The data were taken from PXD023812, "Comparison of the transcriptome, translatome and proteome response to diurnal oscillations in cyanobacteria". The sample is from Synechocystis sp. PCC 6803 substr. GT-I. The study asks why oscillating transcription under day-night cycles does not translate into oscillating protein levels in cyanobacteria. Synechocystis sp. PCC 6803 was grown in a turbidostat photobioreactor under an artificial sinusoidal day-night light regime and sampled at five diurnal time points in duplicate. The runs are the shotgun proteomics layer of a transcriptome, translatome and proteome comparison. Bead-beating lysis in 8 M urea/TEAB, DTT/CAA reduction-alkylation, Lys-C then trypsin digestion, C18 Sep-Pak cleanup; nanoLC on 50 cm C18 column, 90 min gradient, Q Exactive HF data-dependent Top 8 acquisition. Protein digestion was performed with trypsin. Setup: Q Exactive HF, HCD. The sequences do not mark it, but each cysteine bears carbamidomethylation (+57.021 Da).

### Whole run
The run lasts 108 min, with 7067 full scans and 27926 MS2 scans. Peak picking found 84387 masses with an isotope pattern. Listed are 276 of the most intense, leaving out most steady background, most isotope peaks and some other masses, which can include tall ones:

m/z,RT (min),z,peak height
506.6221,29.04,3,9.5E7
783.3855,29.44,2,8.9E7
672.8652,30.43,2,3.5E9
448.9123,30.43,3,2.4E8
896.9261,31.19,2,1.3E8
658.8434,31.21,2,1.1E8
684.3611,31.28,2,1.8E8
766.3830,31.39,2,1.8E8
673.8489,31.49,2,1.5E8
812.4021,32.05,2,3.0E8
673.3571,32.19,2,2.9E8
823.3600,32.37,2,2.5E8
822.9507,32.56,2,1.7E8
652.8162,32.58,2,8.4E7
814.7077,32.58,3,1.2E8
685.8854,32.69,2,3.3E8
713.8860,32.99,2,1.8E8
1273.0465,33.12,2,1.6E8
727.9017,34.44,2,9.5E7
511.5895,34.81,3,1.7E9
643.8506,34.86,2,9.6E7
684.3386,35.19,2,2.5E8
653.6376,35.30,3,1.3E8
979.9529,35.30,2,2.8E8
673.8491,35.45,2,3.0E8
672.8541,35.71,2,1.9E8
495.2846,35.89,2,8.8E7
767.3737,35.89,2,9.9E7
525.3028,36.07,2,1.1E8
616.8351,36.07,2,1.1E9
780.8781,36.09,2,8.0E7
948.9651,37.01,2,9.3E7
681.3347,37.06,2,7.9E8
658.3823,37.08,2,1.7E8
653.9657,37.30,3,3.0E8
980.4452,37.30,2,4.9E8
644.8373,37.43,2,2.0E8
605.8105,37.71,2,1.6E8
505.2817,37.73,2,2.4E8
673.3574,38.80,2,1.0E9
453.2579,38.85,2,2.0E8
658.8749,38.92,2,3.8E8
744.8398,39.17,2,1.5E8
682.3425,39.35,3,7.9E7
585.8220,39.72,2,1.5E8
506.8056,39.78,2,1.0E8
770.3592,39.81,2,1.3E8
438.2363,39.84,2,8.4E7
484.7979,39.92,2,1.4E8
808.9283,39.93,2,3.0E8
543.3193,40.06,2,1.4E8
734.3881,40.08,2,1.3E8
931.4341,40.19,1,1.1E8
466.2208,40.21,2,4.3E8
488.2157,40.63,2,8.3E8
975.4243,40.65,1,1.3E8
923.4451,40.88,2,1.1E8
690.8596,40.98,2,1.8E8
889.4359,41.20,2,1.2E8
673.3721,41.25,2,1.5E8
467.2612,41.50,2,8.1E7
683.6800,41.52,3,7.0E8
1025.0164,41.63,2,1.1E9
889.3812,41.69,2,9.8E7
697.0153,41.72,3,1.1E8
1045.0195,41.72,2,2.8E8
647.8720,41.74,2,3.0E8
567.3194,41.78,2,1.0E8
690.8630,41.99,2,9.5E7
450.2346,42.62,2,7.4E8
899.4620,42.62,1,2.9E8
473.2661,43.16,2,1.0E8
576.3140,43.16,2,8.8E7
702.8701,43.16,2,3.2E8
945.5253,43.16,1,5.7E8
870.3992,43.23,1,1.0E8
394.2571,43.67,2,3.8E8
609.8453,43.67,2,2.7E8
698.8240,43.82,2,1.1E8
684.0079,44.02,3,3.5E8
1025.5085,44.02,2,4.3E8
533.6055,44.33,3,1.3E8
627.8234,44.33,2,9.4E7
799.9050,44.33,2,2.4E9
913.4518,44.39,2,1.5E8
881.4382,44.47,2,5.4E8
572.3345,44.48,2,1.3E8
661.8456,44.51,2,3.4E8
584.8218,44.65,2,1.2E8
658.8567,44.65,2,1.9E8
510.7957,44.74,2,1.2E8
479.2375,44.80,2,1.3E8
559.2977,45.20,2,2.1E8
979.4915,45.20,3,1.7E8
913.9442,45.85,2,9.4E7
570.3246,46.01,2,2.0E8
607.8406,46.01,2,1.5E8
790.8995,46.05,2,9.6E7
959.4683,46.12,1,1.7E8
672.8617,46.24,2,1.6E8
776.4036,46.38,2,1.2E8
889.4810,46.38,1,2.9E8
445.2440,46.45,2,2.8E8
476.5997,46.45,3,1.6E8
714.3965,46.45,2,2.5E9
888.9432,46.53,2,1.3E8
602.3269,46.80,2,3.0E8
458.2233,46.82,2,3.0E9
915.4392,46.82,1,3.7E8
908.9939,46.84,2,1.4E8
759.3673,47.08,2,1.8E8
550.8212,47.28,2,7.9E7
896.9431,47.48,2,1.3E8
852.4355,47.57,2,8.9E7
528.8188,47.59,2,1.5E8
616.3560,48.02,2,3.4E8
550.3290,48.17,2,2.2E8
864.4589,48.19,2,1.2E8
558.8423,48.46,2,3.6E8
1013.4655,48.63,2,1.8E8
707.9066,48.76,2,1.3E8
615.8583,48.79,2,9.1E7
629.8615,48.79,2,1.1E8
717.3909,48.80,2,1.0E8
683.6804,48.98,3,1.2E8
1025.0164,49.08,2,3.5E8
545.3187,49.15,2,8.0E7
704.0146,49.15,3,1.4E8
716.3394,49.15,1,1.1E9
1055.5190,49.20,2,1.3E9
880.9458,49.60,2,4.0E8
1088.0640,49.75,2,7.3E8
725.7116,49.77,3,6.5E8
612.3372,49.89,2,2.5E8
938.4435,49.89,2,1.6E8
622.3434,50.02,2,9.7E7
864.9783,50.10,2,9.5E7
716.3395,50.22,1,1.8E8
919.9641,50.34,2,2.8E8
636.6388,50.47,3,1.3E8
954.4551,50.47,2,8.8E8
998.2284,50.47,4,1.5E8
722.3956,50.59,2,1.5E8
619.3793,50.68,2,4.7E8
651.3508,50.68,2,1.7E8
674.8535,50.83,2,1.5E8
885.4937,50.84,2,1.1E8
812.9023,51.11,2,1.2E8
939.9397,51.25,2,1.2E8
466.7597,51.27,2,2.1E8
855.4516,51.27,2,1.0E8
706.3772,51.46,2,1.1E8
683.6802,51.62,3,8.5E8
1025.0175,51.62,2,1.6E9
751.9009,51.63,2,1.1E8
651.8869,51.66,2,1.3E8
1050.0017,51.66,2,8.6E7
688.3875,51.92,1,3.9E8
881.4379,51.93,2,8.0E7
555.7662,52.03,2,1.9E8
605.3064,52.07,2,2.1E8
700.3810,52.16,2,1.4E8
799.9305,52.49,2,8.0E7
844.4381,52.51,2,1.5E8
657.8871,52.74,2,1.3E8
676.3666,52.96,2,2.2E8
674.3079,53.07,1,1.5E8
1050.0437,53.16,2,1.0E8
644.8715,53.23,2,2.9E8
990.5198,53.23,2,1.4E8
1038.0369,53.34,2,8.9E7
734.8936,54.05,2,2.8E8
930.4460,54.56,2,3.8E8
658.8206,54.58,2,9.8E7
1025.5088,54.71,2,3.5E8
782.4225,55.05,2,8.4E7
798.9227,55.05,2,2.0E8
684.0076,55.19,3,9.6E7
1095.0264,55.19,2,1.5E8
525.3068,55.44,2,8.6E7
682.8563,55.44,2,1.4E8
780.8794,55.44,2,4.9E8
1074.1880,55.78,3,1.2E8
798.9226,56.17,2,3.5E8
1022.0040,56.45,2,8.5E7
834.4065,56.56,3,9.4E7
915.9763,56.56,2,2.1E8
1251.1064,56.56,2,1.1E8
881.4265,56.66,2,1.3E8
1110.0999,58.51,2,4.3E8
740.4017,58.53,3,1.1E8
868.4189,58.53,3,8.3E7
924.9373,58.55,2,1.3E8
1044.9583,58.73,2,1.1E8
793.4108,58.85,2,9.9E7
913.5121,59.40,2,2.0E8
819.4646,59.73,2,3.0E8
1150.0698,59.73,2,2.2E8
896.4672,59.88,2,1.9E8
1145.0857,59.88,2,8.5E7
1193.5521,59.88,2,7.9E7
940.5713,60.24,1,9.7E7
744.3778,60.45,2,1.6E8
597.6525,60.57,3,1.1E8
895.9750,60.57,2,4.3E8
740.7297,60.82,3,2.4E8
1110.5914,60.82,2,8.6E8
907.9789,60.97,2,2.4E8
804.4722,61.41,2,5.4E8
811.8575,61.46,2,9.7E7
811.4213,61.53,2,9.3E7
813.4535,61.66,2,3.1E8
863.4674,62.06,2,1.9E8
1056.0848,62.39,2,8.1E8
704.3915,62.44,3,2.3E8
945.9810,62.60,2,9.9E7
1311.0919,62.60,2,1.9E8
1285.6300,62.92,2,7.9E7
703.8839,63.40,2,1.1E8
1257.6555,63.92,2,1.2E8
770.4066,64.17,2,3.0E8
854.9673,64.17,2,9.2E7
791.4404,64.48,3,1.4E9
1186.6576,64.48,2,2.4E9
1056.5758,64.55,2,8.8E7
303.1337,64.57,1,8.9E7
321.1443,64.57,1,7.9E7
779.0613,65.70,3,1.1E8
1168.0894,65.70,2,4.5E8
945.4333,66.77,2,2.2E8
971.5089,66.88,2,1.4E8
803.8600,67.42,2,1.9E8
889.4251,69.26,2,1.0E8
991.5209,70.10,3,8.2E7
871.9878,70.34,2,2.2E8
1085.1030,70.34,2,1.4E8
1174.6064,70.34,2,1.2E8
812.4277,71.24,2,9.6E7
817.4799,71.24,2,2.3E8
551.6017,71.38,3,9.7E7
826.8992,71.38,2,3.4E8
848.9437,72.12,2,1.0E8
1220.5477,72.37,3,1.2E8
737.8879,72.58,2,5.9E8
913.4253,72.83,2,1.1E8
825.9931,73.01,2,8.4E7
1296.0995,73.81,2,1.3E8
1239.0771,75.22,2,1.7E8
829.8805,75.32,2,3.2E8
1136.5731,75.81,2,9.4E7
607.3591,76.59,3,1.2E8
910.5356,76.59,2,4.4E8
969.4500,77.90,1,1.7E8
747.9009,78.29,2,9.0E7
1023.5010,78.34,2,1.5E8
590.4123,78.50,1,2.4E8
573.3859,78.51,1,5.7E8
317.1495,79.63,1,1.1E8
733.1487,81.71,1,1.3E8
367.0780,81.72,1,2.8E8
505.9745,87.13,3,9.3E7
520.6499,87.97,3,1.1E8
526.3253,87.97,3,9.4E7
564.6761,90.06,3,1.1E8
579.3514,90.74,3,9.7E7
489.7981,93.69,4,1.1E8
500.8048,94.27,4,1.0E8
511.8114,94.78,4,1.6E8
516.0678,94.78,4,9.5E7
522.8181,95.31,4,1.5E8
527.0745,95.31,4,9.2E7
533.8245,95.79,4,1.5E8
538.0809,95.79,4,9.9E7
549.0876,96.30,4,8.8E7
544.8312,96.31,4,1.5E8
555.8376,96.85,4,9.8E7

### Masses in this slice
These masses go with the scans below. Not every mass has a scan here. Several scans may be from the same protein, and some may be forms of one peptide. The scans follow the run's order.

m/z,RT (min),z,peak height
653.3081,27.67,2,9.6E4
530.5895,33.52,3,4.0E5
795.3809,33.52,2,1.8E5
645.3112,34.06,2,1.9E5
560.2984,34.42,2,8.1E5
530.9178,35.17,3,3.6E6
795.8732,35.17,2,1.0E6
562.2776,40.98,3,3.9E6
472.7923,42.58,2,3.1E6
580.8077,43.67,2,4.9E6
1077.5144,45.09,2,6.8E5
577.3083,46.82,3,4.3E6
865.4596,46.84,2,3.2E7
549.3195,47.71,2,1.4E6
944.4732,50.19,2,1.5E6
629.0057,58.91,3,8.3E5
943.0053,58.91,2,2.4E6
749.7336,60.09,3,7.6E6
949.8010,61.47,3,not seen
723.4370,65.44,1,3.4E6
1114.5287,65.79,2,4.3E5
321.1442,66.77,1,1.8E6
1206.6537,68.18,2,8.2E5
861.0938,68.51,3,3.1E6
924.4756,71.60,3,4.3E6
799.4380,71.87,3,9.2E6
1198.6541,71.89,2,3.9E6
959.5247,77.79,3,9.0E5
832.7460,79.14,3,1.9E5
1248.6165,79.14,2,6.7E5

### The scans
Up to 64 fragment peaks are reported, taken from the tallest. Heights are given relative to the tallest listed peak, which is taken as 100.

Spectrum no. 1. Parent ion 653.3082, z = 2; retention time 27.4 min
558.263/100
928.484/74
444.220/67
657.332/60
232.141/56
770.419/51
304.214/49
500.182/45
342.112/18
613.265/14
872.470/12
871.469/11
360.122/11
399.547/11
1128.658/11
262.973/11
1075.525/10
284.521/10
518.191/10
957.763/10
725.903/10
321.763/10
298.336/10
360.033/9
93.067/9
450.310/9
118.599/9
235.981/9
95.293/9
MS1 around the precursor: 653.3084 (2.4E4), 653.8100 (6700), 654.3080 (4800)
Rank 1: ETM[Oxidation]GTLVNPDGR
Match probability: 0.99
Other possibilities: none in contention
Protein: Serine/threonine-protein kinase C (spkC, P74745)
Interpreted peaks:
232.141 → y2
444.220 → y4
558.263 → y5
657.332 → y6
770.419 → y7
871.469 → y8
928.484 → y9
1075.525 → y10
360.122 → b3-H2O
518.191 → b5-H2O
872.470 → y8 isotope

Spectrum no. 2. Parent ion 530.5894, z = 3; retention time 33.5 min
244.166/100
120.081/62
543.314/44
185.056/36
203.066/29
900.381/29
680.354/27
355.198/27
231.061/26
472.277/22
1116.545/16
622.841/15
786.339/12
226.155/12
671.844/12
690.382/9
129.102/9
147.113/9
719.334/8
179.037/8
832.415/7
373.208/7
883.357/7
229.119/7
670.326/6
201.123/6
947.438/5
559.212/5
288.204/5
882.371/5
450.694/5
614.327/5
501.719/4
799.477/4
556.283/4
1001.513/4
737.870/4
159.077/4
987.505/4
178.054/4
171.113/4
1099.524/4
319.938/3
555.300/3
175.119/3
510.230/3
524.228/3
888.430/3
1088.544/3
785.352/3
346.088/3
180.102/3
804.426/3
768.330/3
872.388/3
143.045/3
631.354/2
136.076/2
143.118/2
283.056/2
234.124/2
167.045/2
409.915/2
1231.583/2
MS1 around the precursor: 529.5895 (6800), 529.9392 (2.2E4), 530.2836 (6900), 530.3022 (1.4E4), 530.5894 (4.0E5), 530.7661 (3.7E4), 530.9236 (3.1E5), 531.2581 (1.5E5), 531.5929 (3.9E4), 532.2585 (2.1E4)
Rank 1: DDDGRLNNFAVEPK
Match probability: 0.99
Other possibilities: none in contention
Protein: Photosystem II assembly protein Psb34 (psb34, P74067)
Interpreted peaks:
147.113 → y1
244.166 → y2
373.208 → y3
472.277 → y4
543.314 → y5
690.382 → y6
804.426 → y7
622.841 → y11++
680.354 → y12++
737.870 → y13++
231.061 → b2
346.088 → b3
559.212 → b5
786.339 → b7
900.381 → b8
450.694 → b8++
524.228 → b9++
129.102 → y1-H2O
226.155 → y2-H2O
355.198 → y3-H2O
614.327 → y11-NH3++
671.844 → y12-NH3++
768.330 → b7-H2O
882.371 → b8-H2O
883.357 → b8-NH3
203.066 → a2
872.388 → a8
143.118 → internal-AV-CO
171.113 → internal-AV
201.123 → internal-VE-CO
229.119 → internal-VE
120.081 → immonium F

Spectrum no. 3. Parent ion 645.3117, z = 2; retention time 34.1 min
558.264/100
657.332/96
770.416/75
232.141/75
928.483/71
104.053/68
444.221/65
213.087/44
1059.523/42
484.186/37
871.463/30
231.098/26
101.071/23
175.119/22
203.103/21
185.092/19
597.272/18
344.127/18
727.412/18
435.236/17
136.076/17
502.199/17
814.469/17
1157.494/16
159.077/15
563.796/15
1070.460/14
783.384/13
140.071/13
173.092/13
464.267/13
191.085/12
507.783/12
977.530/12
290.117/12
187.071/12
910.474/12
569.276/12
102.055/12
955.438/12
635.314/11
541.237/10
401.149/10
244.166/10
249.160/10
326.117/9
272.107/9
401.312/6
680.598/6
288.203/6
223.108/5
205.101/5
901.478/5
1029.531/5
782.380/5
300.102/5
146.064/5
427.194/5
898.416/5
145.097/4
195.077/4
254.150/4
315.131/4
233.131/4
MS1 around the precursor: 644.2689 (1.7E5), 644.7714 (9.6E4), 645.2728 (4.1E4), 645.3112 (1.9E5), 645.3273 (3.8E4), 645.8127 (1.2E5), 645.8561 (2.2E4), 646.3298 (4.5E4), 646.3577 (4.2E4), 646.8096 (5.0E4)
Compared with scan 1, the neutral mass is about 15.99 Da lighter. The peaks in common include scan 1's y2, y4, y5, y6, y7, y8 and y9. Moved by the same mass: that scan's y10 to 1059.523.
Rank 1: ETMGTLVNPDGR
Match probability: 0.99
Other possibilities: none in contention
Protein: Serine/threonine-protein kinase C (spkC, P74745)
Interpreted peaks:
175.119 → y1
232.141 → y2
444.221 → y4
558.264 → y5
657.332 → y6
770.416 → y7
871.463 → y8
928.483 → y9
1059.523 → y10
231.098 → b2
427.194 → y4-NH3
541.237 → y5-NH3
910.474 → y9-H2O
213.087 → b2-H2O
344.127 → b3-H2O
401.149 → b4-H2O
502.199 → b5-H2O
102.055 → a1
203.103 → a2
159.077 → internal-GT
272.107 → internal-TMG-H2O
290.117 → internal-TMG
104.053 → immonium M

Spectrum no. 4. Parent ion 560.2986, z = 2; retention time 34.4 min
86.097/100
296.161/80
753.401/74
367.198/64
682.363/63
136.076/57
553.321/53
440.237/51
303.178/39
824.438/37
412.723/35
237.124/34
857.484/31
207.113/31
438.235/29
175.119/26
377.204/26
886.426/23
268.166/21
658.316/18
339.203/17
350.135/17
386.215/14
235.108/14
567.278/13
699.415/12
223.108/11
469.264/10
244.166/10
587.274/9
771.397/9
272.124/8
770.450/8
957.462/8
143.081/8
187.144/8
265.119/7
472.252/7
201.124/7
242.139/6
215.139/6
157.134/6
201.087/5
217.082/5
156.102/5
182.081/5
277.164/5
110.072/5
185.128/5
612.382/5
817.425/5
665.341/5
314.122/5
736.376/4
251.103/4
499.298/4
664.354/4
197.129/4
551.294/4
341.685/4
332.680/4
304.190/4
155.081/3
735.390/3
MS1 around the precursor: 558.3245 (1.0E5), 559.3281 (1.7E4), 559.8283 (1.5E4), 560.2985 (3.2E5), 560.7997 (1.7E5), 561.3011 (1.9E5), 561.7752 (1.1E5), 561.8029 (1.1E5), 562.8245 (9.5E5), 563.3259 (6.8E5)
Rank 1: [Gln->pyro-Glu]-QALAAELHQR
Match probability: 0.99
Other possibilities: none in contention
Protein: Slr0912 protein (slr0912, Q55376)
Interpreted peaks:
175.119 → y1
303.178 → y2
440.237 → y3
553.321 → y4
682.363 → y5
341.685 → y5++
753.401 → y6
377.204 → y6++
824.438 → y7
412.723 → y7++
469.264 → y8++
296.161 → b3
367.198 → b4
438.235 → b5
567.278 → b6
817.425 → b8
664.354 → y5-H2O
665.341 → y5-NH3
332.680 → y5-H2O++
735.390 → y6-H2O
736.376 → y6-NH3
155.081 → a2
268.166 → a3
339.203 → a4
551.294 → parent-H2O++
143.081 → internal-AA
157.134 → internal-AL-CO
185.128 → internal-AL
201.087 → internal-AE
272.124 → internal-AAE
86.097 → immonium L/I
110.072 → immonium H

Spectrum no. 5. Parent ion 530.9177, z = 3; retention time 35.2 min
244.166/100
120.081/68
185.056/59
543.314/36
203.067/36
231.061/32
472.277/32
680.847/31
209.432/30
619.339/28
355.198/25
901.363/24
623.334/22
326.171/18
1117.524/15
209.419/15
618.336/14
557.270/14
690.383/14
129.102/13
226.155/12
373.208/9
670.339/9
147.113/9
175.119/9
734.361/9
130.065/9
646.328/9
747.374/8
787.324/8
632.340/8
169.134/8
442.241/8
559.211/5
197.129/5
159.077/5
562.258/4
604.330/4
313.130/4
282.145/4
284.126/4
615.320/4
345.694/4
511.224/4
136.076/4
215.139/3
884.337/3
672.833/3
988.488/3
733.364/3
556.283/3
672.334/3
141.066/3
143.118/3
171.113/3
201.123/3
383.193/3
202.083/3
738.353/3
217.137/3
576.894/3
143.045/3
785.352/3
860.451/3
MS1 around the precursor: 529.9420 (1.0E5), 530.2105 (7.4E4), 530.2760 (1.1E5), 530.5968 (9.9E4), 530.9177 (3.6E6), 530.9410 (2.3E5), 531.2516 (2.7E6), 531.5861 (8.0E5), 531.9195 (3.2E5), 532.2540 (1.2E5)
Compared with scan 2, this peptide measures about 0.98 Da heavier. The peaks in common include scan 2's b2, b5, y1, y2, y3, y4, y5 and y6. Shifted by that mass, divided by the ion's charge: scan 2's b7 to 787.324, b8 to 901.363, y11++ to 623.334, y12++ to 680.847, y13++ to 738.353.
Rank 1: DDDGRLN[Deamidated]NFAVEPK
Match probability: 0.90
Other possibilities: DDDGRLNN[Deamidated]FAVEPK (0.05)
The site of the modification is ambiguous.
Protein: Photosystem II assembly protein Psb34 (psb34, P74067)
Interpreted peaks for the first candidate:
147.113 → y1
244.166 → y2
373.208 → y3
472.277 → y4
543.314 → y5
690.383 → y6
345.694 → y6++
623.334 → y11++
680.847 → y12++
738.353 → y13++
231.061 → b2
559.211 → b5
787.324 → b7
901.363 → b8
129.102 → y1-H2O
226.155 → y2-H2O
355.198 → y3-H2O
672.334 → y12-NH3++
884.337 → b8-NH3
203.067 → a2
143.118 → internal-AV-CO
171.113 → internal-AV
326.171 → internal-VEP
442.241 → internal-DGRL
120.081 → immonium F
672.833 → y12-NH3++ isotope

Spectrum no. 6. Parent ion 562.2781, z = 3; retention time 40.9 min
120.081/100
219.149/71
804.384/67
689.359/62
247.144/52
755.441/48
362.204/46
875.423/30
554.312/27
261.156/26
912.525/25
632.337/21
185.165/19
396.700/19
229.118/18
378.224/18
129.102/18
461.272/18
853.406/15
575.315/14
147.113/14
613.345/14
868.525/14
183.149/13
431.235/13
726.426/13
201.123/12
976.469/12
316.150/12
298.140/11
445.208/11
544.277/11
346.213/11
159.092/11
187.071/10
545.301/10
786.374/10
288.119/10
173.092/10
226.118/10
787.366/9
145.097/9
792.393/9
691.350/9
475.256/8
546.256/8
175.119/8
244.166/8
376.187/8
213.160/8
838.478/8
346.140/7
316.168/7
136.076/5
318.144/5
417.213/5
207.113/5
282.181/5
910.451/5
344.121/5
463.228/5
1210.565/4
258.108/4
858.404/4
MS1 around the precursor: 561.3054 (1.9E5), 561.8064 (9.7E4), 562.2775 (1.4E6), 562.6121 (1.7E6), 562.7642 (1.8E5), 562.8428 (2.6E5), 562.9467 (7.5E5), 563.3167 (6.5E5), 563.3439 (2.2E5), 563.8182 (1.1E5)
Rank 1: VFVESFTADGGNVTNK
Match probability: 0.99
Other possibilities: none in contention
Protein: Periplasmic binding protein of ABC transporter for natural amino acids (natB, Q55387)
Interpreted peaks:
147.113 → y1
261.156 → y2
362.204 → y3
461.272 → y4
575.315 → y5
632.337 → y6
689.359 → y7
804.384 → y8
875.423 → y9
976.469 → y10
1210.565 → y12
247.144 → b2
346.213 → b3
475.256 → b4
129.102 → y1-H2O
173.092 → y3-NH3++
786.374 → y8-H2O
787.366 → y8-NH3
858.404 → y9-NH3
544.277 → b5-H2O
691.350 → b6-H2O
792.393 → b7-H2O
219.149 → a2
187.071 → internal-AD
201.123 → internal-VT
229.118 → internal-VE
288.119 → internal-TAD
298.140 → internal-VES-H2O
316.150 → internal-VES
344.121 → internal-DGGN
376.187 → internal-FVE
120.081 → immonium F

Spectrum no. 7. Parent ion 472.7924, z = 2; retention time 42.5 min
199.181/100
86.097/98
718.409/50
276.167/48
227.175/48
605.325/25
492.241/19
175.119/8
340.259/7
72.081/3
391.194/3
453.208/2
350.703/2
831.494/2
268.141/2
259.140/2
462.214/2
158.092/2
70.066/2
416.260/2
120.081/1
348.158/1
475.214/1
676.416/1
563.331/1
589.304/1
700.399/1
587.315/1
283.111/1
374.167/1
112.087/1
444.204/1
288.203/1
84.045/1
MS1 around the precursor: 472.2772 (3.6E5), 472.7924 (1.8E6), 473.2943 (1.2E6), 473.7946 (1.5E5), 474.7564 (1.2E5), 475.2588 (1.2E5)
Rank 1: LILLTDTR
Match probability: 0.99
Other possibilities: none in contention
Protein: Acetylglutamate kinase (argB, P73326)
Interpreted peaks:
175.119 → y1
276.167 → y2
391.194 → y3
492.241 → y4
605.325 → y5
718.409 → y6
831.494 → y7
227.175 → b2
340.259 → b3
158.092 → y1-NH3
259.140 → y2-NH3
374.167 → y3-NH3
475.214 → y4-NH3
587.315 → y5-H2O
700.399 → y6-H2O
350.703 → y6-H2O++
199.181 → a2
86.097 → immonium L/I
112.087 → immonium R-NH3

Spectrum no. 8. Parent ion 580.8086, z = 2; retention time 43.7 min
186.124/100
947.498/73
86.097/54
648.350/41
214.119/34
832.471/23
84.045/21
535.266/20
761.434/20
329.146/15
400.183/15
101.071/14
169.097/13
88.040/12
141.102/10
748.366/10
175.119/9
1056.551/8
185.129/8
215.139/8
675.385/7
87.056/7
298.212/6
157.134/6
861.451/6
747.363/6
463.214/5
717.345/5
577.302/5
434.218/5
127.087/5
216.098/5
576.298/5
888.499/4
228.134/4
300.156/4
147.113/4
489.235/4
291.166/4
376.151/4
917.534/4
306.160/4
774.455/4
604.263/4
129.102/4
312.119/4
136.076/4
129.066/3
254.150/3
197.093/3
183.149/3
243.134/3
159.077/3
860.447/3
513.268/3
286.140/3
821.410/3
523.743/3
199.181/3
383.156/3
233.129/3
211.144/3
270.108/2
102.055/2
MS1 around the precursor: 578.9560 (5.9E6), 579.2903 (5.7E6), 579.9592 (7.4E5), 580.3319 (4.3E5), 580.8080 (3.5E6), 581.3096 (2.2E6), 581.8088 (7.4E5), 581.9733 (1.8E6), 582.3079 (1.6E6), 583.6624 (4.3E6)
Rank 1: NVDAILTQMR
Match probability: 0.99
Other possibilities: none in contention
Protein: NAD(P) transhydrogenase subunit beta (pntB, P73500)
Interpreted peaks:
175.119 → y1
306.160 → y2
434.218 → y3
535.266 → y4
648.350 → y5
761.434 → y6
832.471 → y7
947.498 → y8
214.119 → b2
329.146 → b3
400.183 → b4
513.268 → b5
197.093 → b2-NH3
312.119 → b3-NH3
383.156 → b4-NH3
87.056 → a1
186.124 → a2
157.134 → internal-AI-CO
185.129 → internal-AI
215.139 → internal-LT
286.140 → internal-VDA
298.212 → internal-AIL
300.156 → internal-DAI
84.045 → immonium Q-NH3
86.097 → immonium L/I
88.040 → immonium D
101.071 → immonium Q

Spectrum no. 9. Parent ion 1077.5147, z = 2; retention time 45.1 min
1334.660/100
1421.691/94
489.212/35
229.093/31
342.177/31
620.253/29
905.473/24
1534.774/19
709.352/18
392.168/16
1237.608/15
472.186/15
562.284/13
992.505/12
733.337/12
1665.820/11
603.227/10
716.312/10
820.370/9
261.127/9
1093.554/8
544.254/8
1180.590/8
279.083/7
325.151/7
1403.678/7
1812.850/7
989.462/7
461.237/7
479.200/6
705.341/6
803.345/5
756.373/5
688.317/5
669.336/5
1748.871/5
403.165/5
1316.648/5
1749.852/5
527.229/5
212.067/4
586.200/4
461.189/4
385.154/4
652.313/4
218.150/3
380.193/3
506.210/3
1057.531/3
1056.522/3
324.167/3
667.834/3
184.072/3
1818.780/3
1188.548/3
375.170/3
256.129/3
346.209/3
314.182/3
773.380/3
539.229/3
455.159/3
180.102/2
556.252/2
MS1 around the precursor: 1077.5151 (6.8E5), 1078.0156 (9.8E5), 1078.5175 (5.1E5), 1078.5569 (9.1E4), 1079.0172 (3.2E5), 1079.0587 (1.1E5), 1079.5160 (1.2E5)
Rank 1: NNIM[Oxidation]MISPGSTSPVFTDQAK
Match probability: 0.99
Other possibilities: none in contention
Protein: Periplasmic binding protein of ABC transporter for natural amino acids (natB, Q55387)
Interpreted peaks:
218.150 → y2
346.209 → y3
461.237 → y4
562.284 → y5
709.352 → y6
905.473 → y8
992.505 → y9
1093.554 → y10
1180.590 → y11
1237.608 → y12
1334.660 → y13
667.834 → y13++
1421.691 → y14
1534.774 → y15
1665.820 → y16
1812.850 → y17
229.093 → b2
342.177 → b3
489.212 → b4
620.253 → b5
733.337 → b6
820.370 → b7
1316.648 → y13-H2O
1403.678 → y14-H2O
212.067 → b2-NH3
324.167 → b3-H2O
325.151 → b3-NH3
472.186 → b4-NH3
556.252 → b5-CH4SO
603.227 → b5-NH3
669.336 → b6-CH4SO
716.312 → b6-NH3
756.373 → b7-CH4SO
803.345 → b7-NH3
314.182 → a3
705.341 → a6
261.127 → internal-IM[Oxidation]
279.083 → internal-M[Oxidation]M
375.170 → internal-NIM[Oxidation]
392.168 → internal-IM[Oxidation]M
479.200 → internal-M[Oxidation]MIS
506.210 → internal-NIM[Oxidation]M

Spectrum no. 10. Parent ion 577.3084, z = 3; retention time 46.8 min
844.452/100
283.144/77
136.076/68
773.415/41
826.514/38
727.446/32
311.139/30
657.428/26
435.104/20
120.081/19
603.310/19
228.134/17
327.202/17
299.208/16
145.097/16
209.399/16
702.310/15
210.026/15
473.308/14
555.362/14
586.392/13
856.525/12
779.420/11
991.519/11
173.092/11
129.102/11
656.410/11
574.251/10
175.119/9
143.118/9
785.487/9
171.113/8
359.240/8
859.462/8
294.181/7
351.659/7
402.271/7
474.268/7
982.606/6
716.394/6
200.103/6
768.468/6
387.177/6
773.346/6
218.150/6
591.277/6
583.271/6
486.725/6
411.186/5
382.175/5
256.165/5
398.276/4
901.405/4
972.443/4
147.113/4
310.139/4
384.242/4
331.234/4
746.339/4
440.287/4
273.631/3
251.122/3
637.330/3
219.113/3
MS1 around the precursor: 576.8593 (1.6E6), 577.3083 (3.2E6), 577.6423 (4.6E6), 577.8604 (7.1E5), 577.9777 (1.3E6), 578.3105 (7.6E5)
Rank 1: TAPPDTYQAQALAALAK
Match probability: 0.99
Other possibilities: none in contention
Protein: Periplasmic binding protein of ABC transporter for natural amino acids (natB, Q55387)
Interpreted peaks:
147.113 → y1
218.150 → y2
331.234 → y3
402.271 → y4
473.308 → y5
586.392 → y6
657.428 → y7
785.487 → y8
856.525 → y9
779.420 → y15++
173.092 → b2
583.271 → b6
746.339 → b7
129.102 → y1-H2O
768.468 → y8-NH3
145.097 → a2
256.165 → internal-ALA
310.139 → internal-PPD
327.202 → internal-ALAA
411.186 → internal-PPDT
574.251 → internal-PPDTY
702.310 → internal-PPDTYQ
136.076 → immonium Y
Another precursor seems to contribute: YFAGIEDALR, charge 2, m/z 577.80; its peaks: y1 175.119, b2 311.139, y3 359.240, b3 382.175, y4 474.268, y5 603.310, y6 716.394, y7 773.415, y8 844.452, y9 991.519

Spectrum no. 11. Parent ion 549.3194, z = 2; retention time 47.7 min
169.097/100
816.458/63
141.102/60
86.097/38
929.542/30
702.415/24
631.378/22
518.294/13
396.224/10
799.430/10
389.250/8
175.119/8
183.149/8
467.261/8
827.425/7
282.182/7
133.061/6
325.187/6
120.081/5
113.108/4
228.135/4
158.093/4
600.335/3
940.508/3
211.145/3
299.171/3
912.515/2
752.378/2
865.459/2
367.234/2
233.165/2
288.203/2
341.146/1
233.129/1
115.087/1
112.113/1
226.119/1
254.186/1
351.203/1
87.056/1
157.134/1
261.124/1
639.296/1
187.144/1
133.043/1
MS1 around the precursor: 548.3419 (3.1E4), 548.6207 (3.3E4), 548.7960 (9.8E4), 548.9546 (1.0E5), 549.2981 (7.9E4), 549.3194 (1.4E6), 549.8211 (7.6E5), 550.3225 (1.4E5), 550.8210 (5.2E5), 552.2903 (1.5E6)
Rank 1: [Delta:H(2)C(2)]-AAINALETLR
Match probability: 0.85
Other possibilities: none in contention
Protein: Small ribosomal subunit protein uS5 (rpsE, P73304)
Interpreted peaks:
175.119 → y1
288.203 → y2
389.250 → y3
518.294 → y4
631.378 → y5
702.415 → y6
816.458 → y7
929.542 → y8
169.097 → b2
282.182 → b3
396.224 → b4
467.261 → b5
158.093 → y1-NH3
799.430 → y7-NH3
912.515 → y8-NH3
141.102 → a2
254.186 → a3
228.135 → internal-IN
299.171 → internal-AIN
86.097 → immonium L/I
87.056 → immonium N

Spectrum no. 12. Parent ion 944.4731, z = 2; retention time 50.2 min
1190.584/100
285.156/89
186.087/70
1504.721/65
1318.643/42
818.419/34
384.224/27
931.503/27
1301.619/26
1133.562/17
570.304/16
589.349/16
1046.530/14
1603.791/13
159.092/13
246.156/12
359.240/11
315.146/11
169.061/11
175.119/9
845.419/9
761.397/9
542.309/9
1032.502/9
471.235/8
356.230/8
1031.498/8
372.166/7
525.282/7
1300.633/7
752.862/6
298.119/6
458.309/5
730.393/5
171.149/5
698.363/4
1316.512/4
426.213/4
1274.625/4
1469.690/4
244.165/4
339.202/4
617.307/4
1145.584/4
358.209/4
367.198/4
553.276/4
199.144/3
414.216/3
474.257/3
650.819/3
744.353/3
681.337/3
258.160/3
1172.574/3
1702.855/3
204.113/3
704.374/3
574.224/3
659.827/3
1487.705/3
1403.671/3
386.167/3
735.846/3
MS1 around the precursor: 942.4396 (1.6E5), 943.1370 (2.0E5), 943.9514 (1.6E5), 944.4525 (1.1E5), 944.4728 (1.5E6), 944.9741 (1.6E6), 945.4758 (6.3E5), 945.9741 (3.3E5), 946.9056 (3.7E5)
Rank 1: GQVVWQGSDLGGDMVIAR
Match probability: 0.99
Other possibilities: none in contention
Protein: Glutamate--tRNA ligase (gltX, Q55778)
Interpreted peaks:
175.119 → y1
246.156 → y2
359.240 → y3
458.309 → y4
589.349 → y5
704.374 → y6
761.397 → y7
818.419 → y8
931.503 → y9
1046.530 → y10
1133.562 → y11
1190.584 → y12
1318.643 → y13
659.827 → y13++
1504.721 → y14
752.862 → y14++
1603.791 → y15
1702.855 → y16
186.087 → b2
285.156 → b3
384.224 → b4
570.304 → b5
698.363 → b6
1172.574 → y12-H2O
1300.633 → y13-H2O
1301.619 → y13-NH3
650.819 → y13-H2O++
1487.705 → y14-NH3
744.353 → y14-NH3++
169.061 → b2-NH3
367.198 → b4-NH3
553.276 → b5-NH3
681.337 → b6-NH3
356.230 → a4
542.309 → a5
171.149 → internal-VV-CO
199.144 → internal-VV
315.146 → internal-WQ
372.166 → internal-WQG
414.216 → internal-VWQ
471.235 → internal-VWQG
159.092 → immonium W

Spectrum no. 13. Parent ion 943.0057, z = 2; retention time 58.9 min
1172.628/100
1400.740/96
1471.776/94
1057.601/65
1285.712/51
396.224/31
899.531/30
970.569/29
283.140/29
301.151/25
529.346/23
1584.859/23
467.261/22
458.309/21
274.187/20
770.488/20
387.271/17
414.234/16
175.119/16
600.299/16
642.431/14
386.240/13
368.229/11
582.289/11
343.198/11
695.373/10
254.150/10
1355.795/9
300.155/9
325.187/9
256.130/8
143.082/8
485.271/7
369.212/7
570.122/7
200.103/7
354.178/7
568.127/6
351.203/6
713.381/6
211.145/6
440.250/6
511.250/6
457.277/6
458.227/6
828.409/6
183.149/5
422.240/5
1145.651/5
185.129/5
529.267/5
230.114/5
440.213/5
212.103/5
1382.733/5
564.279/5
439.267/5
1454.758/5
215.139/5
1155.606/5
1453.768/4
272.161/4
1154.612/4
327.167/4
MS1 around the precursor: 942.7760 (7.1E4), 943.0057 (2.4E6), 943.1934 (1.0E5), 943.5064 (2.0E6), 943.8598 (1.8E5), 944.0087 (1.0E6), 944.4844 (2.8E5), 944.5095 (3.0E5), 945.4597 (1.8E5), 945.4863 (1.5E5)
Rank 1: AAGTLADLDSAEQLAAIVR
Match probability: 0.99
Other possibilities: none in contention
Protein: UDP-N-acetylglucosamine--N-acetylmuramyl-(pentapeptide) pyrophosphoryl-undecaprenol N-acetylglucosamine transferase (murG, P74657)
Interpreted peaks:
175.119 → y1
274.187 → y2
387.271 → y3
458.309 → y4
529.346 → y5
642.431 → y6
770.488 → y7
899.531 → y8
970.569 → y9
1057.601 → y10
1172.628 → y11
1285.712 → y12
1400.740 → y13
1471.776 → y14
1584.859 → y15
143.082 → b2
200.103 → b3
301.151 → b4
414.234 → b5
485.271 → b6
600.299 → b7
713.381 → b8
828.409 → b9
1154.612 → y11-H2O
1155.606 → y11-NH3
1382.733 → y13-H2O
1453.768 → y14-H2O
1454.758 → y14-NH3
283.140 → b4-H2O
396.224 → b5-H2O
467.261 → b6-H2O
582.289 → b7-H2O
695.373 → b8-H2O
386.240 → a5
457.277 → a6
185.129 → internal-LA
212.103 → internal-AGT-H2O
215.139 → internal-TL
230.114 → internal-AGT
254.150 → internal-GTL-H2O
272.161 → internal-GTL
300.155 → internal-LAD
343.198 → internal-AGTL

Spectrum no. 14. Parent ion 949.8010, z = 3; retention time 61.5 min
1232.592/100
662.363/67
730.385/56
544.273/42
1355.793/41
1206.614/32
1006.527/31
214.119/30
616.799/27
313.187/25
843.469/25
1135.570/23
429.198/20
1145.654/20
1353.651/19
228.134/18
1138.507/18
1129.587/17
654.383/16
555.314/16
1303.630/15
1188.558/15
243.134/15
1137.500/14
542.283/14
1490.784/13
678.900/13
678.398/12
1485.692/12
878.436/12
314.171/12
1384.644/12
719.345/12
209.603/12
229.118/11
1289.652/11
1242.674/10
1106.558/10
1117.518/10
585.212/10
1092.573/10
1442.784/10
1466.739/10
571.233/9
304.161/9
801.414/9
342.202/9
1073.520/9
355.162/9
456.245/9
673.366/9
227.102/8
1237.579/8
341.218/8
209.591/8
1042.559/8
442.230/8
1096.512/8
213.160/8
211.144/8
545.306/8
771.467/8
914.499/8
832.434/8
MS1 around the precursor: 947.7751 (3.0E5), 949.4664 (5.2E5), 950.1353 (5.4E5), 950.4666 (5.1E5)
Rank 1: LDEAIADFNQAIELAPEQTDPYLNR as its M+1 isotope
Match probability: 0.90
Other possibilities: none in contention
Protein: Sll0886 protein (sll0886, Q55362)
Interpreted peaks:
662.363 → y5
878.436 → y7
1232.592 → y10
616.799 → y10++
1303.630 → y11
229.118 → b2
429.198 → b4
542.283 → b5
1117.518 → b10
1188.558 → b11
313.187 → internal-QAI
314.171 → internal-EAI
355.162 → internal-PEQ
442.230 → internal-QAIE
571.233 → internal-PEQTD

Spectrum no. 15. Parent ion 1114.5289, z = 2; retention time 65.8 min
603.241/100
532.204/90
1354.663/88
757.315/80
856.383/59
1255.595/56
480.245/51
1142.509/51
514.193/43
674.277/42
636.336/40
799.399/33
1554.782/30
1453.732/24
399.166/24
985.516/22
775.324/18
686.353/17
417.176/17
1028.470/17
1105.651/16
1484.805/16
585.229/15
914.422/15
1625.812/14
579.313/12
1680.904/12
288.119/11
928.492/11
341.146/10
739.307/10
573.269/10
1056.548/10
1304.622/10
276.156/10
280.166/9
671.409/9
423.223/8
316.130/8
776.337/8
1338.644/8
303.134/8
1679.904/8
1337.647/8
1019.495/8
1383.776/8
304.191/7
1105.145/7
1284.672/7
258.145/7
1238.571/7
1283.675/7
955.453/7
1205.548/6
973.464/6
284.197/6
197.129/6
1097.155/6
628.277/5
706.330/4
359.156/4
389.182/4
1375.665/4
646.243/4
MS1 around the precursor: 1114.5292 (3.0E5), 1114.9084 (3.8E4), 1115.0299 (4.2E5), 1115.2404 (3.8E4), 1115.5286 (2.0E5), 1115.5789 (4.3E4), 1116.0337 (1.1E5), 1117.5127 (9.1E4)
Rank 1: [Gln->pyro-Glu]-QGFTDAATVVINNDYGVGFEK
Match probability: 0.99
Other possibilities: none in contention
Protein: Periplasmic binding protein of ABC transporter for natural amino acids (natB, Q55387)
Interpreted peaks:
276.156 → y2
423.223 → y3
480.245 → y4
579.313 → y5
636.336 → y6
799.399 → y7
914.422 → y8
1028.470 → y9
1142.509 → y10
1255.595 → y11
1354.663 → y12
1453.732 → y13
1554.782 → y14
1625.812 → y15
316.130 → b3
417.176 → b4
532.204 → b5
603.241 → b6
674.277 → b7
775.324 → b8
973.464 → b10
258.145 → y2-H2O
1238.571 → y11-NH3
1337.647 → y12-NH3
399.166 → b4-H2O
514.193 → b5-H2O
585.229 → b6-H2O
757.315 → b8-H2O
856.383 → b9-H2O
955.453 → b10-H2O
389.182 → a4
288.119 → internal-TDA
359.156 → internal-TDAA
1338.644 → y12-NH3 isotope

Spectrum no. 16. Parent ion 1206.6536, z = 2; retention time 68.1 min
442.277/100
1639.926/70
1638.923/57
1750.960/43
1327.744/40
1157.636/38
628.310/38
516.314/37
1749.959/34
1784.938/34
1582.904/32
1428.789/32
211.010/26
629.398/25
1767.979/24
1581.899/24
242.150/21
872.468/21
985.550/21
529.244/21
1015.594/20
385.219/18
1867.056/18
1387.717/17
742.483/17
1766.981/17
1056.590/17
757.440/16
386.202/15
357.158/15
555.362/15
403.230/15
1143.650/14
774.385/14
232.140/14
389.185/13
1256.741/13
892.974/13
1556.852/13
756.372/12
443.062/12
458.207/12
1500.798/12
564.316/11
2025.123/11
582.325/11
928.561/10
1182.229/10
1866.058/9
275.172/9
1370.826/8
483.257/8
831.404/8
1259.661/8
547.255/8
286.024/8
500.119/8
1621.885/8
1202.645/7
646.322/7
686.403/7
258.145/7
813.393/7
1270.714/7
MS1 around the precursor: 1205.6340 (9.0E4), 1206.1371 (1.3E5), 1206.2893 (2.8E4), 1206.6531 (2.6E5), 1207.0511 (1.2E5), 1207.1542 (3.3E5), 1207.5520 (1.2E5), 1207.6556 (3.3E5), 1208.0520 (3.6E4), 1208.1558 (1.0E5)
Rank 1: AGLM[Oxidation]GTVQGPDLLQSWLLLQQK
Match probability: 0.99
Other possibilities: none in contention
Protein: Glutamate--tRNA ligase (gltX, Q55778)
Interpreted peaks:
275.172 → y2
403.230 → y3
516.314 → y4
629.398 → y5
742.483 → y6
928.561 → y7
1015.594 → y8
1143.650 → y9
1256.741 → y10
1581.899 → y13
1638.923 → y14
1766.981 → y15
1866.058 → y16
242.150 → b3
389.185 → b4
547.255 → b6
646.322 → b7
774.385 → b8
831.404 → b9
258.145 → y2-NH3
385.219 → y3-H2O
386.202 → y3-NH3
1621.885 → y14-NH3
1749.959 → y15-NH3
483.257 → b6-CH4SO
529.244 → b6-H2O
582.325 → b7-CH4SO
628.310 → b7-H2O
756.372 → b8-H2O
813.393 → b9-H2O
1582.904 → y13 isotope
1639.926 → y14 isotope
1750.960 → y15-NH3 isotope
1767.979 → y15 isotope
1867.056 → y16 isotope

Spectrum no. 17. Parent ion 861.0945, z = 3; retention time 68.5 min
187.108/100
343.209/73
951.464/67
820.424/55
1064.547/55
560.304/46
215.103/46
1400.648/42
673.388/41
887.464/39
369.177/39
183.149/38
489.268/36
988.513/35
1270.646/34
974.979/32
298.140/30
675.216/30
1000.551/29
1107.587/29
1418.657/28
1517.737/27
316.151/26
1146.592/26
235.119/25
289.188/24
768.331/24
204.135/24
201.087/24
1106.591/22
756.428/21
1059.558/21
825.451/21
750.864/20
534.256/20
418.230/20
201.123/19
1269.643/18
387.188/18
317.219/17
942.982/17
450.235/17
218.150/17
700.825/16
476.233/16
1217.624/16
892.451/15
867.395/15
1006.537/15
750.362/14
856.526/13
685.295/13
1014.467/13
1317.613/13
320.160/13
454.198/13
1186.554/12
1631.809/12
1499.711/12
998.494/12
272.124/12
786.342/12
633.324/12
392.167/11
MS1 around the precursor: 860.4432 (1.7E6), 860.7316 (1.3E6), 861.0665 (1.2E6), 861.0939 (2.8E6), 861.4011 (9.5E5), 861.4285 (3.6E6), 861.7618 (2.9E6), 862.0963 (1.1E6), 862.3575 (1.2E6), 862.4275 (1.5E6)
Rank 1: DVTAFVPHTYDATVLMM[Oxidation]LAAEAAK
Match probability: 0.98
Other possibilities: none in contention
Protein: Periplasmic binding protein of ABC transporter for natural amino acids (natB, Q55387)
Interpreted peaks:
218.150 → y2
289.188 → y3
418.230 → y4
489.268 → y5
560.304 → y6
673.388 → y7
820.424 → y8
951.464 → y9
476.233 → y9++
1064.547 → y10
974.979 → y18++
215.103 → b2
316.151 → b3
387.188 → b4
534.256 → b5
633.324 → b6
1317.613 → b12
1418.657 → b13
1517.737 → b14
201.123 → y2-NH3
756.428 → y8-CH4SO
887.464 → y9-CH4SO
1000.551 → y10-CH4SO
1146.592 → y11-NH3
942.982 → y18-CH4SO++
298.140 → b3-H2O
369.177 → b4-H2O
1400.648 → b13-H2O
700.825 → b13-H2O++
1499.711 → b14-H2O
750.362 → b14-H2O++
187.108 → a2
201.087 → internal-AE
235.119 → internal-PH
272.124 → internal-AAE
320.160 → internal-TAF
392.167 → internal-LMM[Oxidation]
685.295 → internal-PHTYDA
750.864 → b14-H2O++ isotope

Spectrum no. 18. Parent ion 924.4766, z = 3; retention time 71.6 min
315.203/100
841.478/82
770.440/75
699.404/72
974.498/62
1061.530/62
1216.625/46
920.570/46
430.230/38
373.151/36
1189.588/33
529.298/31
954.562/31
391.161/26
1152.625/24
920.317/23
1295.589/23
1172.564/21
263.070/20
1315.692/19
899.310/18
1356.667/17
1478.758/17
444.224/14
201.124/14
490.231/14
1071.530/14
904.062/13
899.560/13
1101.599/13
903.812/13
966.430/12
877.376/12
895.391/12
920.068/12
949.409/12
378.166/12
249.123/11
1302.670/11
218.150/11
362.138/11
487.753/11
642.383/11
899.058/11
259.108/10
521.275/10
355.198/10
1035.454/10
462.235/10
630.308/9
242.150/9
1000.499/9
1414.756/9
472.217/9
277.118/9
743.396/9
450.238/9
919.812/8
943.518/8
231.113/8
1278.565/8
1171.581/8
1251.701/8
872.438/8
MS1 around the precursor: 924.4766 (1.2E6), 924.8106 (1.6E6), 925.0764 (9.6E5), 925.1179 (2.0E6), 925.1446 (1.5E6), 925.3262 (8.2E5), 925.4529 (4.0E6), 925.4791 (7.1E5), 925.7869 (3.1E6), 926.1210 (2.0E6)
Rank 1: SLTAEQLEQAGLDLLQSPENLATMAK
Match probability: 0.99
Other possibilities: none in contention
Protein: UDP-N-acetylglucosamine--N-acetylmuramyl-(pentapeptide) pyrophosphoryl-undecaprenol N-acetylglucosamine transferase (murG, P74657)
Interpreted peaks:
218.150 → y2
450.238 → y4
521.275 → y5
974.498 → y9
487.753 → y9++
1061.530 → y10
1189.588 → y11
1302.670 → y12
201.124 → b2
630.308 → b6
743.396 → b7
872.438 → b8
1000.499 → b9
1071.530 → b10
1356.667 → b13
1171.581 → y11-H2O
1172.564 → y11-NH3
355.198 → b4-H2O
242.150 → internal-AGL
Another precursor seems to contribute: EFNVGYNAASLEYVDM[Oxidation]LAAGIVDPAK, charge 3, m/z 925.12; its peaks: b2 277.118, y3 315.203, b3 391.161, y4 430.230, b4 490.231, y5 529.298, y6 642.383, y7 699.404, y8 770.440, y9 841.478, b8 895.391, y10 954.562, b9 966.430, y11 1101.599, y12 1216.625, b12 1295.589, y13 1315.692, y14 1478.758

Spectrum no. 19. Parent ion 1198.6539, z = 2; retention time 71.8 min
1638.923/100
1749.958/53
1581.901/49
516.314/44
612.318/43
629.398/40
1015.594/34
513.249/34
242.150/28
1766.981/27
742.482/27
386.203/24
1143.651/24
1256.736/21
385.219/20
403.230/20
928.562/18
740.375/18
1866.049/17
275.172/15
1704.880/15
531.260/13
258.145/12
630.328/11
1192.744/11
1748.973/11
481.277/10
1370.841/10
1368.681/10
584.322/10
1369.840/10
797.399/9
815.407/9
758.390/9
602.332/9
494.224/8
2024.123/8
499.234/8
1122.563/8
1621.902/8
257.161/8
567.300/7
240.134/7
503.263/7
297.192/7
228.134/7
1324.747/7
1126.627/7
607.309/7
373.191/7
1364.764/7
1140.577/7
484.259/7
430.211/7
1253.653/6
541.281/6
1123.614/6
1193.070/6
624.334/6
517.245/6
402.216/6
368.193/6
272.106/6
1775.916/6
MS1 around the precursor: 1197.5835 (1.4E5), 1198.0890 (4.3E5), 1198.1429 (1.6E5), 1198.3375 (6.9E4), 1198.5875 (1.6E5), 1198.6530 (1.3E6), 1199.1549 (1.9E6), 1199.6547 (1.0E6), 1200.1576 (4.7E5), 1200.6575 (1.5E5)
Against scan 16, this peptide measures about 16.00 Da lighter. The peaks in common include that scan's y7, y8, y9, y10, y13, y14, y15 and y16. Moved by the same mass: scan 16's b4 to 373.191, b6 to 531.260, b7 to 630.328, b8 to 758.390, b9 to 815.407.
Rank 1: AGLMGTVQGPDLLQSWLLLQQK
Match probability: 0.99
Other possibilities: none in contention
Protein: Glutamate--tRNA ligase (gltX, Q55778)
Interpreted peaks:
275.172 → y2
403.230 → y3
516.314 → y4
629.398 → y5
742.482 → y6
928.562 → y7
1015.594 → y8
1143.651 → y9
1256.736 → y10
1581.901 → y13
1638.923 → y14
1766.981 → y15
1866.049 → y16
2024.123 → y18
242.150 → b3
373.191 → b4
430.211 → b5
531.260 → b6
630.328 → b7
758.390 → b8
815.407 → b9
1140.577 → b12
1253.653 → b13
257.161 → y2-H2O
258.145 → y2-NH3
385.219 → y3-H2O
386.203 → y3-NH3
1126.627 → y9-NH3
1621.902 → y14-NH3
1748.973 → y15-H2O
1749.958 → y15-NH3
513.249 → b6-H2O
612.318 → b7-H2O
740.375 → b8-H2O
797.399 → b9-H2O
1122.563 → b12-H2O
402.216 → a5
503.263 → a6
602.332 → a7
228.134 → internal-VQ

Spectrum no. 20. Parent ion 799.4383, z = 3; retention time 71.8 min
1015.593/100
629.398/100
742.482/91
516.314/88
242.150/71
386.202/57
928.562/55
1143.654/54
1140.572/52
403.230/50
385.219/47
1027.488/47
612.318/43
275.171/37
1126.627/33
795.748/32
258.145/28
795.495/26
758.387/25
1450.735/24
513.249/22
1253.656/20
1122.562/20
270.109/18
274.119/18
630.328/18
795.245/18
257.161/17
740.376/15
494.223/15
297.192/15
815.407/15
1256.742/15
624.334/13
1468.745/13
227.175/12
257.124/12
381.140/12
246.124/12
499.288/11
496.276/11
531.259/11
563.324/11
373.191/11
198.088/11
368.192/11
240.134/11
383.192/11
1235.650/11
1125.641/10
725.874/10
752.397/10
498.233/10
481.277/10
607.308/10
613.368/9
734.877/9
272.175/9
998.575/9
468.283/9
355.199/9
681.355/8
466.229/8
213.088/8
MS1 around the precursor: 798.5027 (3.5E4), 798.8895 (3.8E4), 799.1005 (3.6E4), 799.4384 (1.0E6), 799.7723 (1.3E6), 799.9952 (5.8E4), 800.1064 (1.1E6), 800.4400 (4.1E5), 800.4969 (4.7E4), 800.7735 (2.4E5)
The same neutral mass as scan 19, in a different charge state and at about the same time. Shared peaks include that scan's y3, y4, y5, y6, y7, y8, y9 and y10.
Rank 1: AGLMGTVQGPDLLQSWLLLQQK
Match probability: 0.99
Other possibilities: none in contention
Protein: Glutamate--tRNA ligase (gltX, Q55778)
Interpreted peaks:
275.171 → y2
403.230 → y3
516.314 → y4
629.398 → y5
742.482 → y6
928.562 → y7
1015.593 → y8
1143.654 → y9
1256.742 → y10
242.150 → b3
373.191 → b4
531.259 → b6
630.328 → b7
758.387 → b8
815.407 → b9
1027.488 → b11
1140.572 → b12
1253.656 → b13
1468.745 → b15
257.161 → y2-H2O
258.145 → y2-NH3
385.219 → y3-H2O
386.202 → y3-NH3
499.288 → y4-NH3
998.575 → y8-NH3
1125.641 → y9-H2O
1126.627 → y9-NH3
563.324 → y9-H2O++
513.249 → b6-H2O
612.318 → b7-H2O
740.376 → b8-H2O
1122.562 → b12-H2O
1235.650 → b13-H2O
1450.735 → b15-H2O
213.088 → internal-PD
227.175 → internal-LL
246.124 → internal-SW-CO
257.124 → internal-QQ
270.109 → internal-GPD
274.119 → internal-SW
383.192 → internal-GPDL

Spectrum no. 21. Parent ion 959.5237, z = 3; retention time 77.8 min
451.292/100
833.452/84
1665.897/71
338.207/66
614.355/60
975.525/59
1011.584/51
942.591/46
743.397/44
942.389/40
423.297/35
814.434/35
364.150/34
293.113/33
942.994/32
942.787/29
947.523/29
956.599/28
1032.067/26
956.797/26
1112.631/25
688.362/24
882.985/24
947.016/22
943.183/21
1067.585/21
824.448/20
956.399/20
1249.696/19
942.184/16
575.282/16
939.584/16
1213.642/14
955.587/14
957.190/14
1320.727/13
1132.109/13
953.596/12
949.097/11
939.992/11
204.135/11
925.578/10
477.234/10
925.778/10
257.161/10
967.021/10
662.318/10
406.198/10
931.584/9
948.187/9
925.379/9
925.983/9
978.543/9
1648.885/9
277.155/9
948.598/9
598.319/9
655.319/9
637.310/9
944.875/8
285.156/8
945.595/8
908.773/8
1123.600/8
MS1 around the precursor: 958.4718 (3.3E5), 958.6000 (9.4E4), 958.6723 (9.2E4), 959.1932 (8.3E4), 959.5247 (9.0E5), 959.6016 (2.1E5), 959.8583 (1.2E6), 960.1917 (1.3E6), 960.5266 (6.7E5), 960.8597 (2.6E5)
Rank 1: [Gln->pyro-Glu]-QILLYEALGGAVPTFAHTPLILNQEGK
Match probability: 0.99
Other possibilities: none in contention
Protein: Glutamate--tRNA ligase (gltX, Q55778)
Interpreted peaks:
204.135 → y2
575.282 → y5
688.362 → y6
1011.584 → y9
1112.631 → y10
1249.696 → y11
1320.727 → y12
1665.897 → y15
833.452 → y15++
947.016 → y18++
975.525 → y19++
1032.067 → y20++
1067.585 → y21++
1132.109 → y22++
1213.642 → y23++
338.207 → b3
451.292 → b4
614.355 → b5
743.397 → b6
814.434 → b7
824.448 → y15-H2O++
967.021 → y19-NH3++
1123.600 → y22-NH3++
423.297 → a4
277.155 → internal-LY
285.156 → internal-GGAV
293.113 → internal-YE
364.150 → internal-YEA
406.198 → internal-LYE
477.234 → internal-LYEA
655.319 → internal-PTFAHT
947.523 → y18++ isotope

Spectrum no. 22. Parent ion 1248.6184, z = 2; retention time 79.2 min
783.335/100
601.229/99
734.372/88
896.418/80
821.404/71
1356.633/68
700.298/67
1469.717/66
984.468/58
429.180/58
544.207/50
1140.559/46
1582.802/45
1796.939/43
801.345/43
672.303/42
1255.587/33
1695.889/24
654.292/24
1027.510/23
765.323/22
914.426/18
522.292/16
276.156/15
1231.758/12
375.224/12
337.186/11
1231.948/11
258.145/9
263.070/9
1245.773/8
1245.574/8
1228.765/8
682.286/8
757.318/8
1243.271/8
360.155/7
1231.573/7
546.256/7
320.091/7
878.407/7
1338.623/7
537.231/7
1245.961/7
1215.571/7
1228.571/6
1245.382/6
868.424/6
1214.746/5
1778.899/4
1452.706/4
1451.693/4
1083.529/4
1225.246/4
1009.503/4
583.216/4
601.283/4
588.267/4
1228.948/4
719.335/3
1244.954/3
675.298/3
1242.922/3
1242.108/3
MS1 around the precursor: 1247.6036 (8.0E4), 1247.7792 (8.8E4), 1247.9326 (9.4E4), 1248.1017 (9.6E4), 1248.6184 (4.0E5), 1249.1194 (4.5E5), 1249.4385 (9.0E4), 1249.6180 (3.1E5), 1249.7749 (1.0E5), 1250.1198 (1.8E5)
Rank 1: [Gln->pyro-Glu]-QGLM[Oxidation]DGVTLLLTDGVYSPDFVEK
Match probability: 0.99
Other possibilities: none in contention
Protein: Periplasmic binding protein of ABC transporter for natural amino acids (natB, Q55387)
Interpreted peaks:
276.156 → y2
375.224 → y3
522.292 → y4
734.372 → y6
821.404 → y7
984.468 → y8
1083.529 → y9
1140.559 → y10
1255.587 → y11
1356.633 → y12
1469.717 → y13
1582.802 → y14
1695.889 → y15
1796.939 → y16
429.180 → b4
544.207 → b5
601.229 → b6
700.298 → b7
801.345 → b8
914.426 → b9
1027.510 → b10
258.145 → y2-H2O
1338.623 → y12-H2O
1451.693 → y13-H2O
537.231 → b6-CH4SO
583.216 → b6-H2O
682.286 → b7-H2O
783.335 → b8-H2O
896.418 → b9-H2O
1009.503 → b10-H2O
672.303 → a7
263.070 → internal-M[Oxidation]D
320.091 → internal-M[Oxidation]DG
360.155 → internal-PDF
588.267 → internal-PDFVE
1452.706 → y13-H2O isotope

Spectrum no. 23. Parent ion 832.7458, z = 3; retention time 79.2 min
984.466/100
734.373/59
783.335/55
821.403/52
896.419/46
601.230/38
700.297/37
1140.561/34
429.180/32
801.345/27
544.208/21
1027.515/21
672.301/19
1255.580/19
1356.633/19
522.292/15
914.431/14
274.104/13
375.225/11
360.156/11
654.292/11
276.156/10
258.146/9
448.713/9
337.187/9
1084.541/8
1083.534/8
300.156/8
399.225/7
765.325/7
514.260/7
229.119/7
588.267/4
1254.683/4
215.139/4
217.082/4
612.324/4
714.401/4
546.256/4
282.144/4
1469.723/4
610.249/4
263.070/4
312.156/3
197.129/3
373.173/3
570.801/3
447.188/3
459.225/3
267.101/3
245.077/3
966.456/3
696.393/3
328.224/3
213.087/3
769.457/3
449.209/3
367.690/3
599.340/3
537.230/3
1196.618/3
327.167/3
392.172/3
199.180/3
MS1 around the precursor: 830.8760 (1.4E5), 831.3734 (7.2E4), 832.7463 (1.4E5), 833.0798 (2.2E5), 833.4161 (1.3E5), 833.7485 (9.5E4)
The same neutral mass as scan 22, in a different charge state and at about the same time. The peaks in common include scan 22's y6, y7, y8, y9, y10, y11, y12 and y13.
Rank 1: [Gln->pyro-Glu]-QGLM[Oxidation]DGVTLLLTDGVYSPDFVEK
Match probability: 0.99
Other possibilities: none in contention
Protein: Periplasmic binding protein of ABC transporter for natural amino acids (natB, Q55387)
Interpreted peaks:
276.156 → y2
375.225 → y3
522.292 → y4
734.373 → y6
367.690 → y6++
821.403 → y7
984.466 → y8
1083.534 → y9
1140.561 → y10
1255.580 → y11
1356.633 → y12
1469.723 → y13
282.144 → b3
429.180 → b4
544.208 → b5
601.230 → b6
700.297 → b7
801.345 → b8
914.431 → b9
1027.515 → b10
258.146 → y2-H2O
966.456 → y8-H2O
537.230 → b6-CH4SO
783.335 → b8-H2O
896.419 → b9-H2O
672.301 → a7
197.129 → internal-TL-H2O
213.087 → internal-PD
215.139 → internal-TL
217.082 → internal-TD
229.119 → internal-VE
263.070 → internal-M[Oxidation]D
274.104 → internal-TDG
328.224 → internal-TLL
360.156 → internal-PDF
373.173 → internal-DGVT
447.188 → internal-SPDF
459.225 → internal-PDFV
588.267 → internal-PDFVE
1084.541 → y9 isotope

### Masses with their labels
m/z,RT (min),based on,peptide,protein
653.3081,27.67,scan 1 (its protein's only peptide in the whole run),ETM[Oxidation]GTLVNPDGR,spkC (rests on one peptide)
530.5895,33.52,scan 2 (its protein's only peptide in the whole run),DDDGRLNNFAVEPK,psb34 (rests on one peptide)
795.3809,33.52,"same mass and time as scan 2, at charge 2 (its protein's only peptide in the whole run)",DDDGRLNNFAVEPK,psb34 (rests on one peptide)
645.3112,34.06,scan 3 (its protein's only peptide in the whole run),ETMGTLVNPDGR,spkC (rests on one peptide)
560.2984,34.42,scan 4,[Gln->pyro-Glu]-QALAAELHQR,Slr0912 protein (Q55376)
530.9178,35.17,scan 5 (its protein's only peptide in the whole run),DDDGRLN[Deamidated]NFAVEPK (site uncertain),psb34 (rests on one peptide)
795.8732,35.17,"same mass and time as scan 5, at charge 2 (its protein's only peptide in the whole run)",DDDGRLN[Deamidated]NFAVEPK (site uncertain),psb34 (rests on one peptide)
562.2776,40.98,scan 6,VFVESFTADGGNVTNK,natB
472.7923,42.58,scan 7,LILLTDTR,argB
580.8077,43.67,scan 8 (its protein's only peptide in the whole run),NVDAILTQMR,pntB (rests on one peptide)
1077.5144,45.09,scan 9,NNIM[Oxidation]MISPGSTSPVFTDQAK,natB
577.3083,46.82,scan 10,TAPPDTYQAQALAALAK,natB
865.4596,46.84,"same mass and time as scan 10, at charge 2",TAPPDTYQAQALAALAK,natB
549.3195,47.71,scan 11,[Delta:H(2)C(2)]-AAINALETLR,rpsE
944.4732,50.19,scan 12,GQVVWQGSDLGGDMVIAR,gltX
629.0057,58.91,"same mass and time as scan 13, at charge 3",AAGTLADLDSAEQLAAIVR,murG
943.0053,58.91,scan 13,AAGTLADLDSAEQLAAIVR,murG
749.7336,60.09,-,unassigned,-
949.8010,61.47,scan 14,LDEAIADFNQAIELAPEQTDPYLNR as its M+1 isotope,Sll0886 protein (Q55362)
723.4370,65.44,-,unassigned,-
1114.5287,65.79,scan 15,[Gln->pyro-Glu]-QGFTDAATVVINNDYGVGFEK,natB
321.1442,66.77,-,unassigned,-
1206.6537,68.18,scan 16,AGLM[Oxidation]GTVQGPDLLQSWLLLQQK,gltX
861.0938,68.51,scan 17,DVTAFVPHTYDATVLMM[Oxidation]LAAEAAK,natB
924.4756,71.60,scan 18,SLTAEQLEQAGLDLLQSPENLATMAK,murG
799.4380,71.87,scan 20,AGLMGTVQGPDLLQSWLLLQQK,gltX
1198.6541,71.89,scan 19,AGLMGTVQGPDLLQSWLLLQQK,gltX
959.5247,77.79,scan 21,[Gln->pyro-Glu]-QILLYEALGGAVPTFAHTPLILNQEGK,gltX
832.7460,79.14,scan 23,[Gln->pyro-Glu]-QGLM[Oxidation]DGVTLLLTDGVYSPDFVEK,natB
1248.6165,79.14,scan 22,[Gln->pyro-Glu]-QGLM[Oxidation]DGVTLLLTDGVYSPDFVEK,natB

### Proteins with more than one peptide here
- Scans 6, 9, 10, 15, 17, 22 and 23: 6 peptides of Periplasmic binding protein of ABC transporter for natural amino acids (natB, Q55387). These scans cover residues 155-174, 185-201, 203-239, 286-308 and 349-372 of its 454 residues.
- Scans 12, 16, 19, 20 and 21: 3 peptides of Glutamate--tRNA ligase (gltX, Q55778). These scans cover residues 163-180, 223-249 and 448-469 of its 483 residues.
- Scans 13 and 18: 2 peptides of UDP-N-acetylglucosamine--N-acetylmuramyl-(pentapeptide) pyrophosphoryl-undecaprenol N-acetylglucosamine transferase (murG, P74657). These scans cover residues 304-348 of its 355 residues.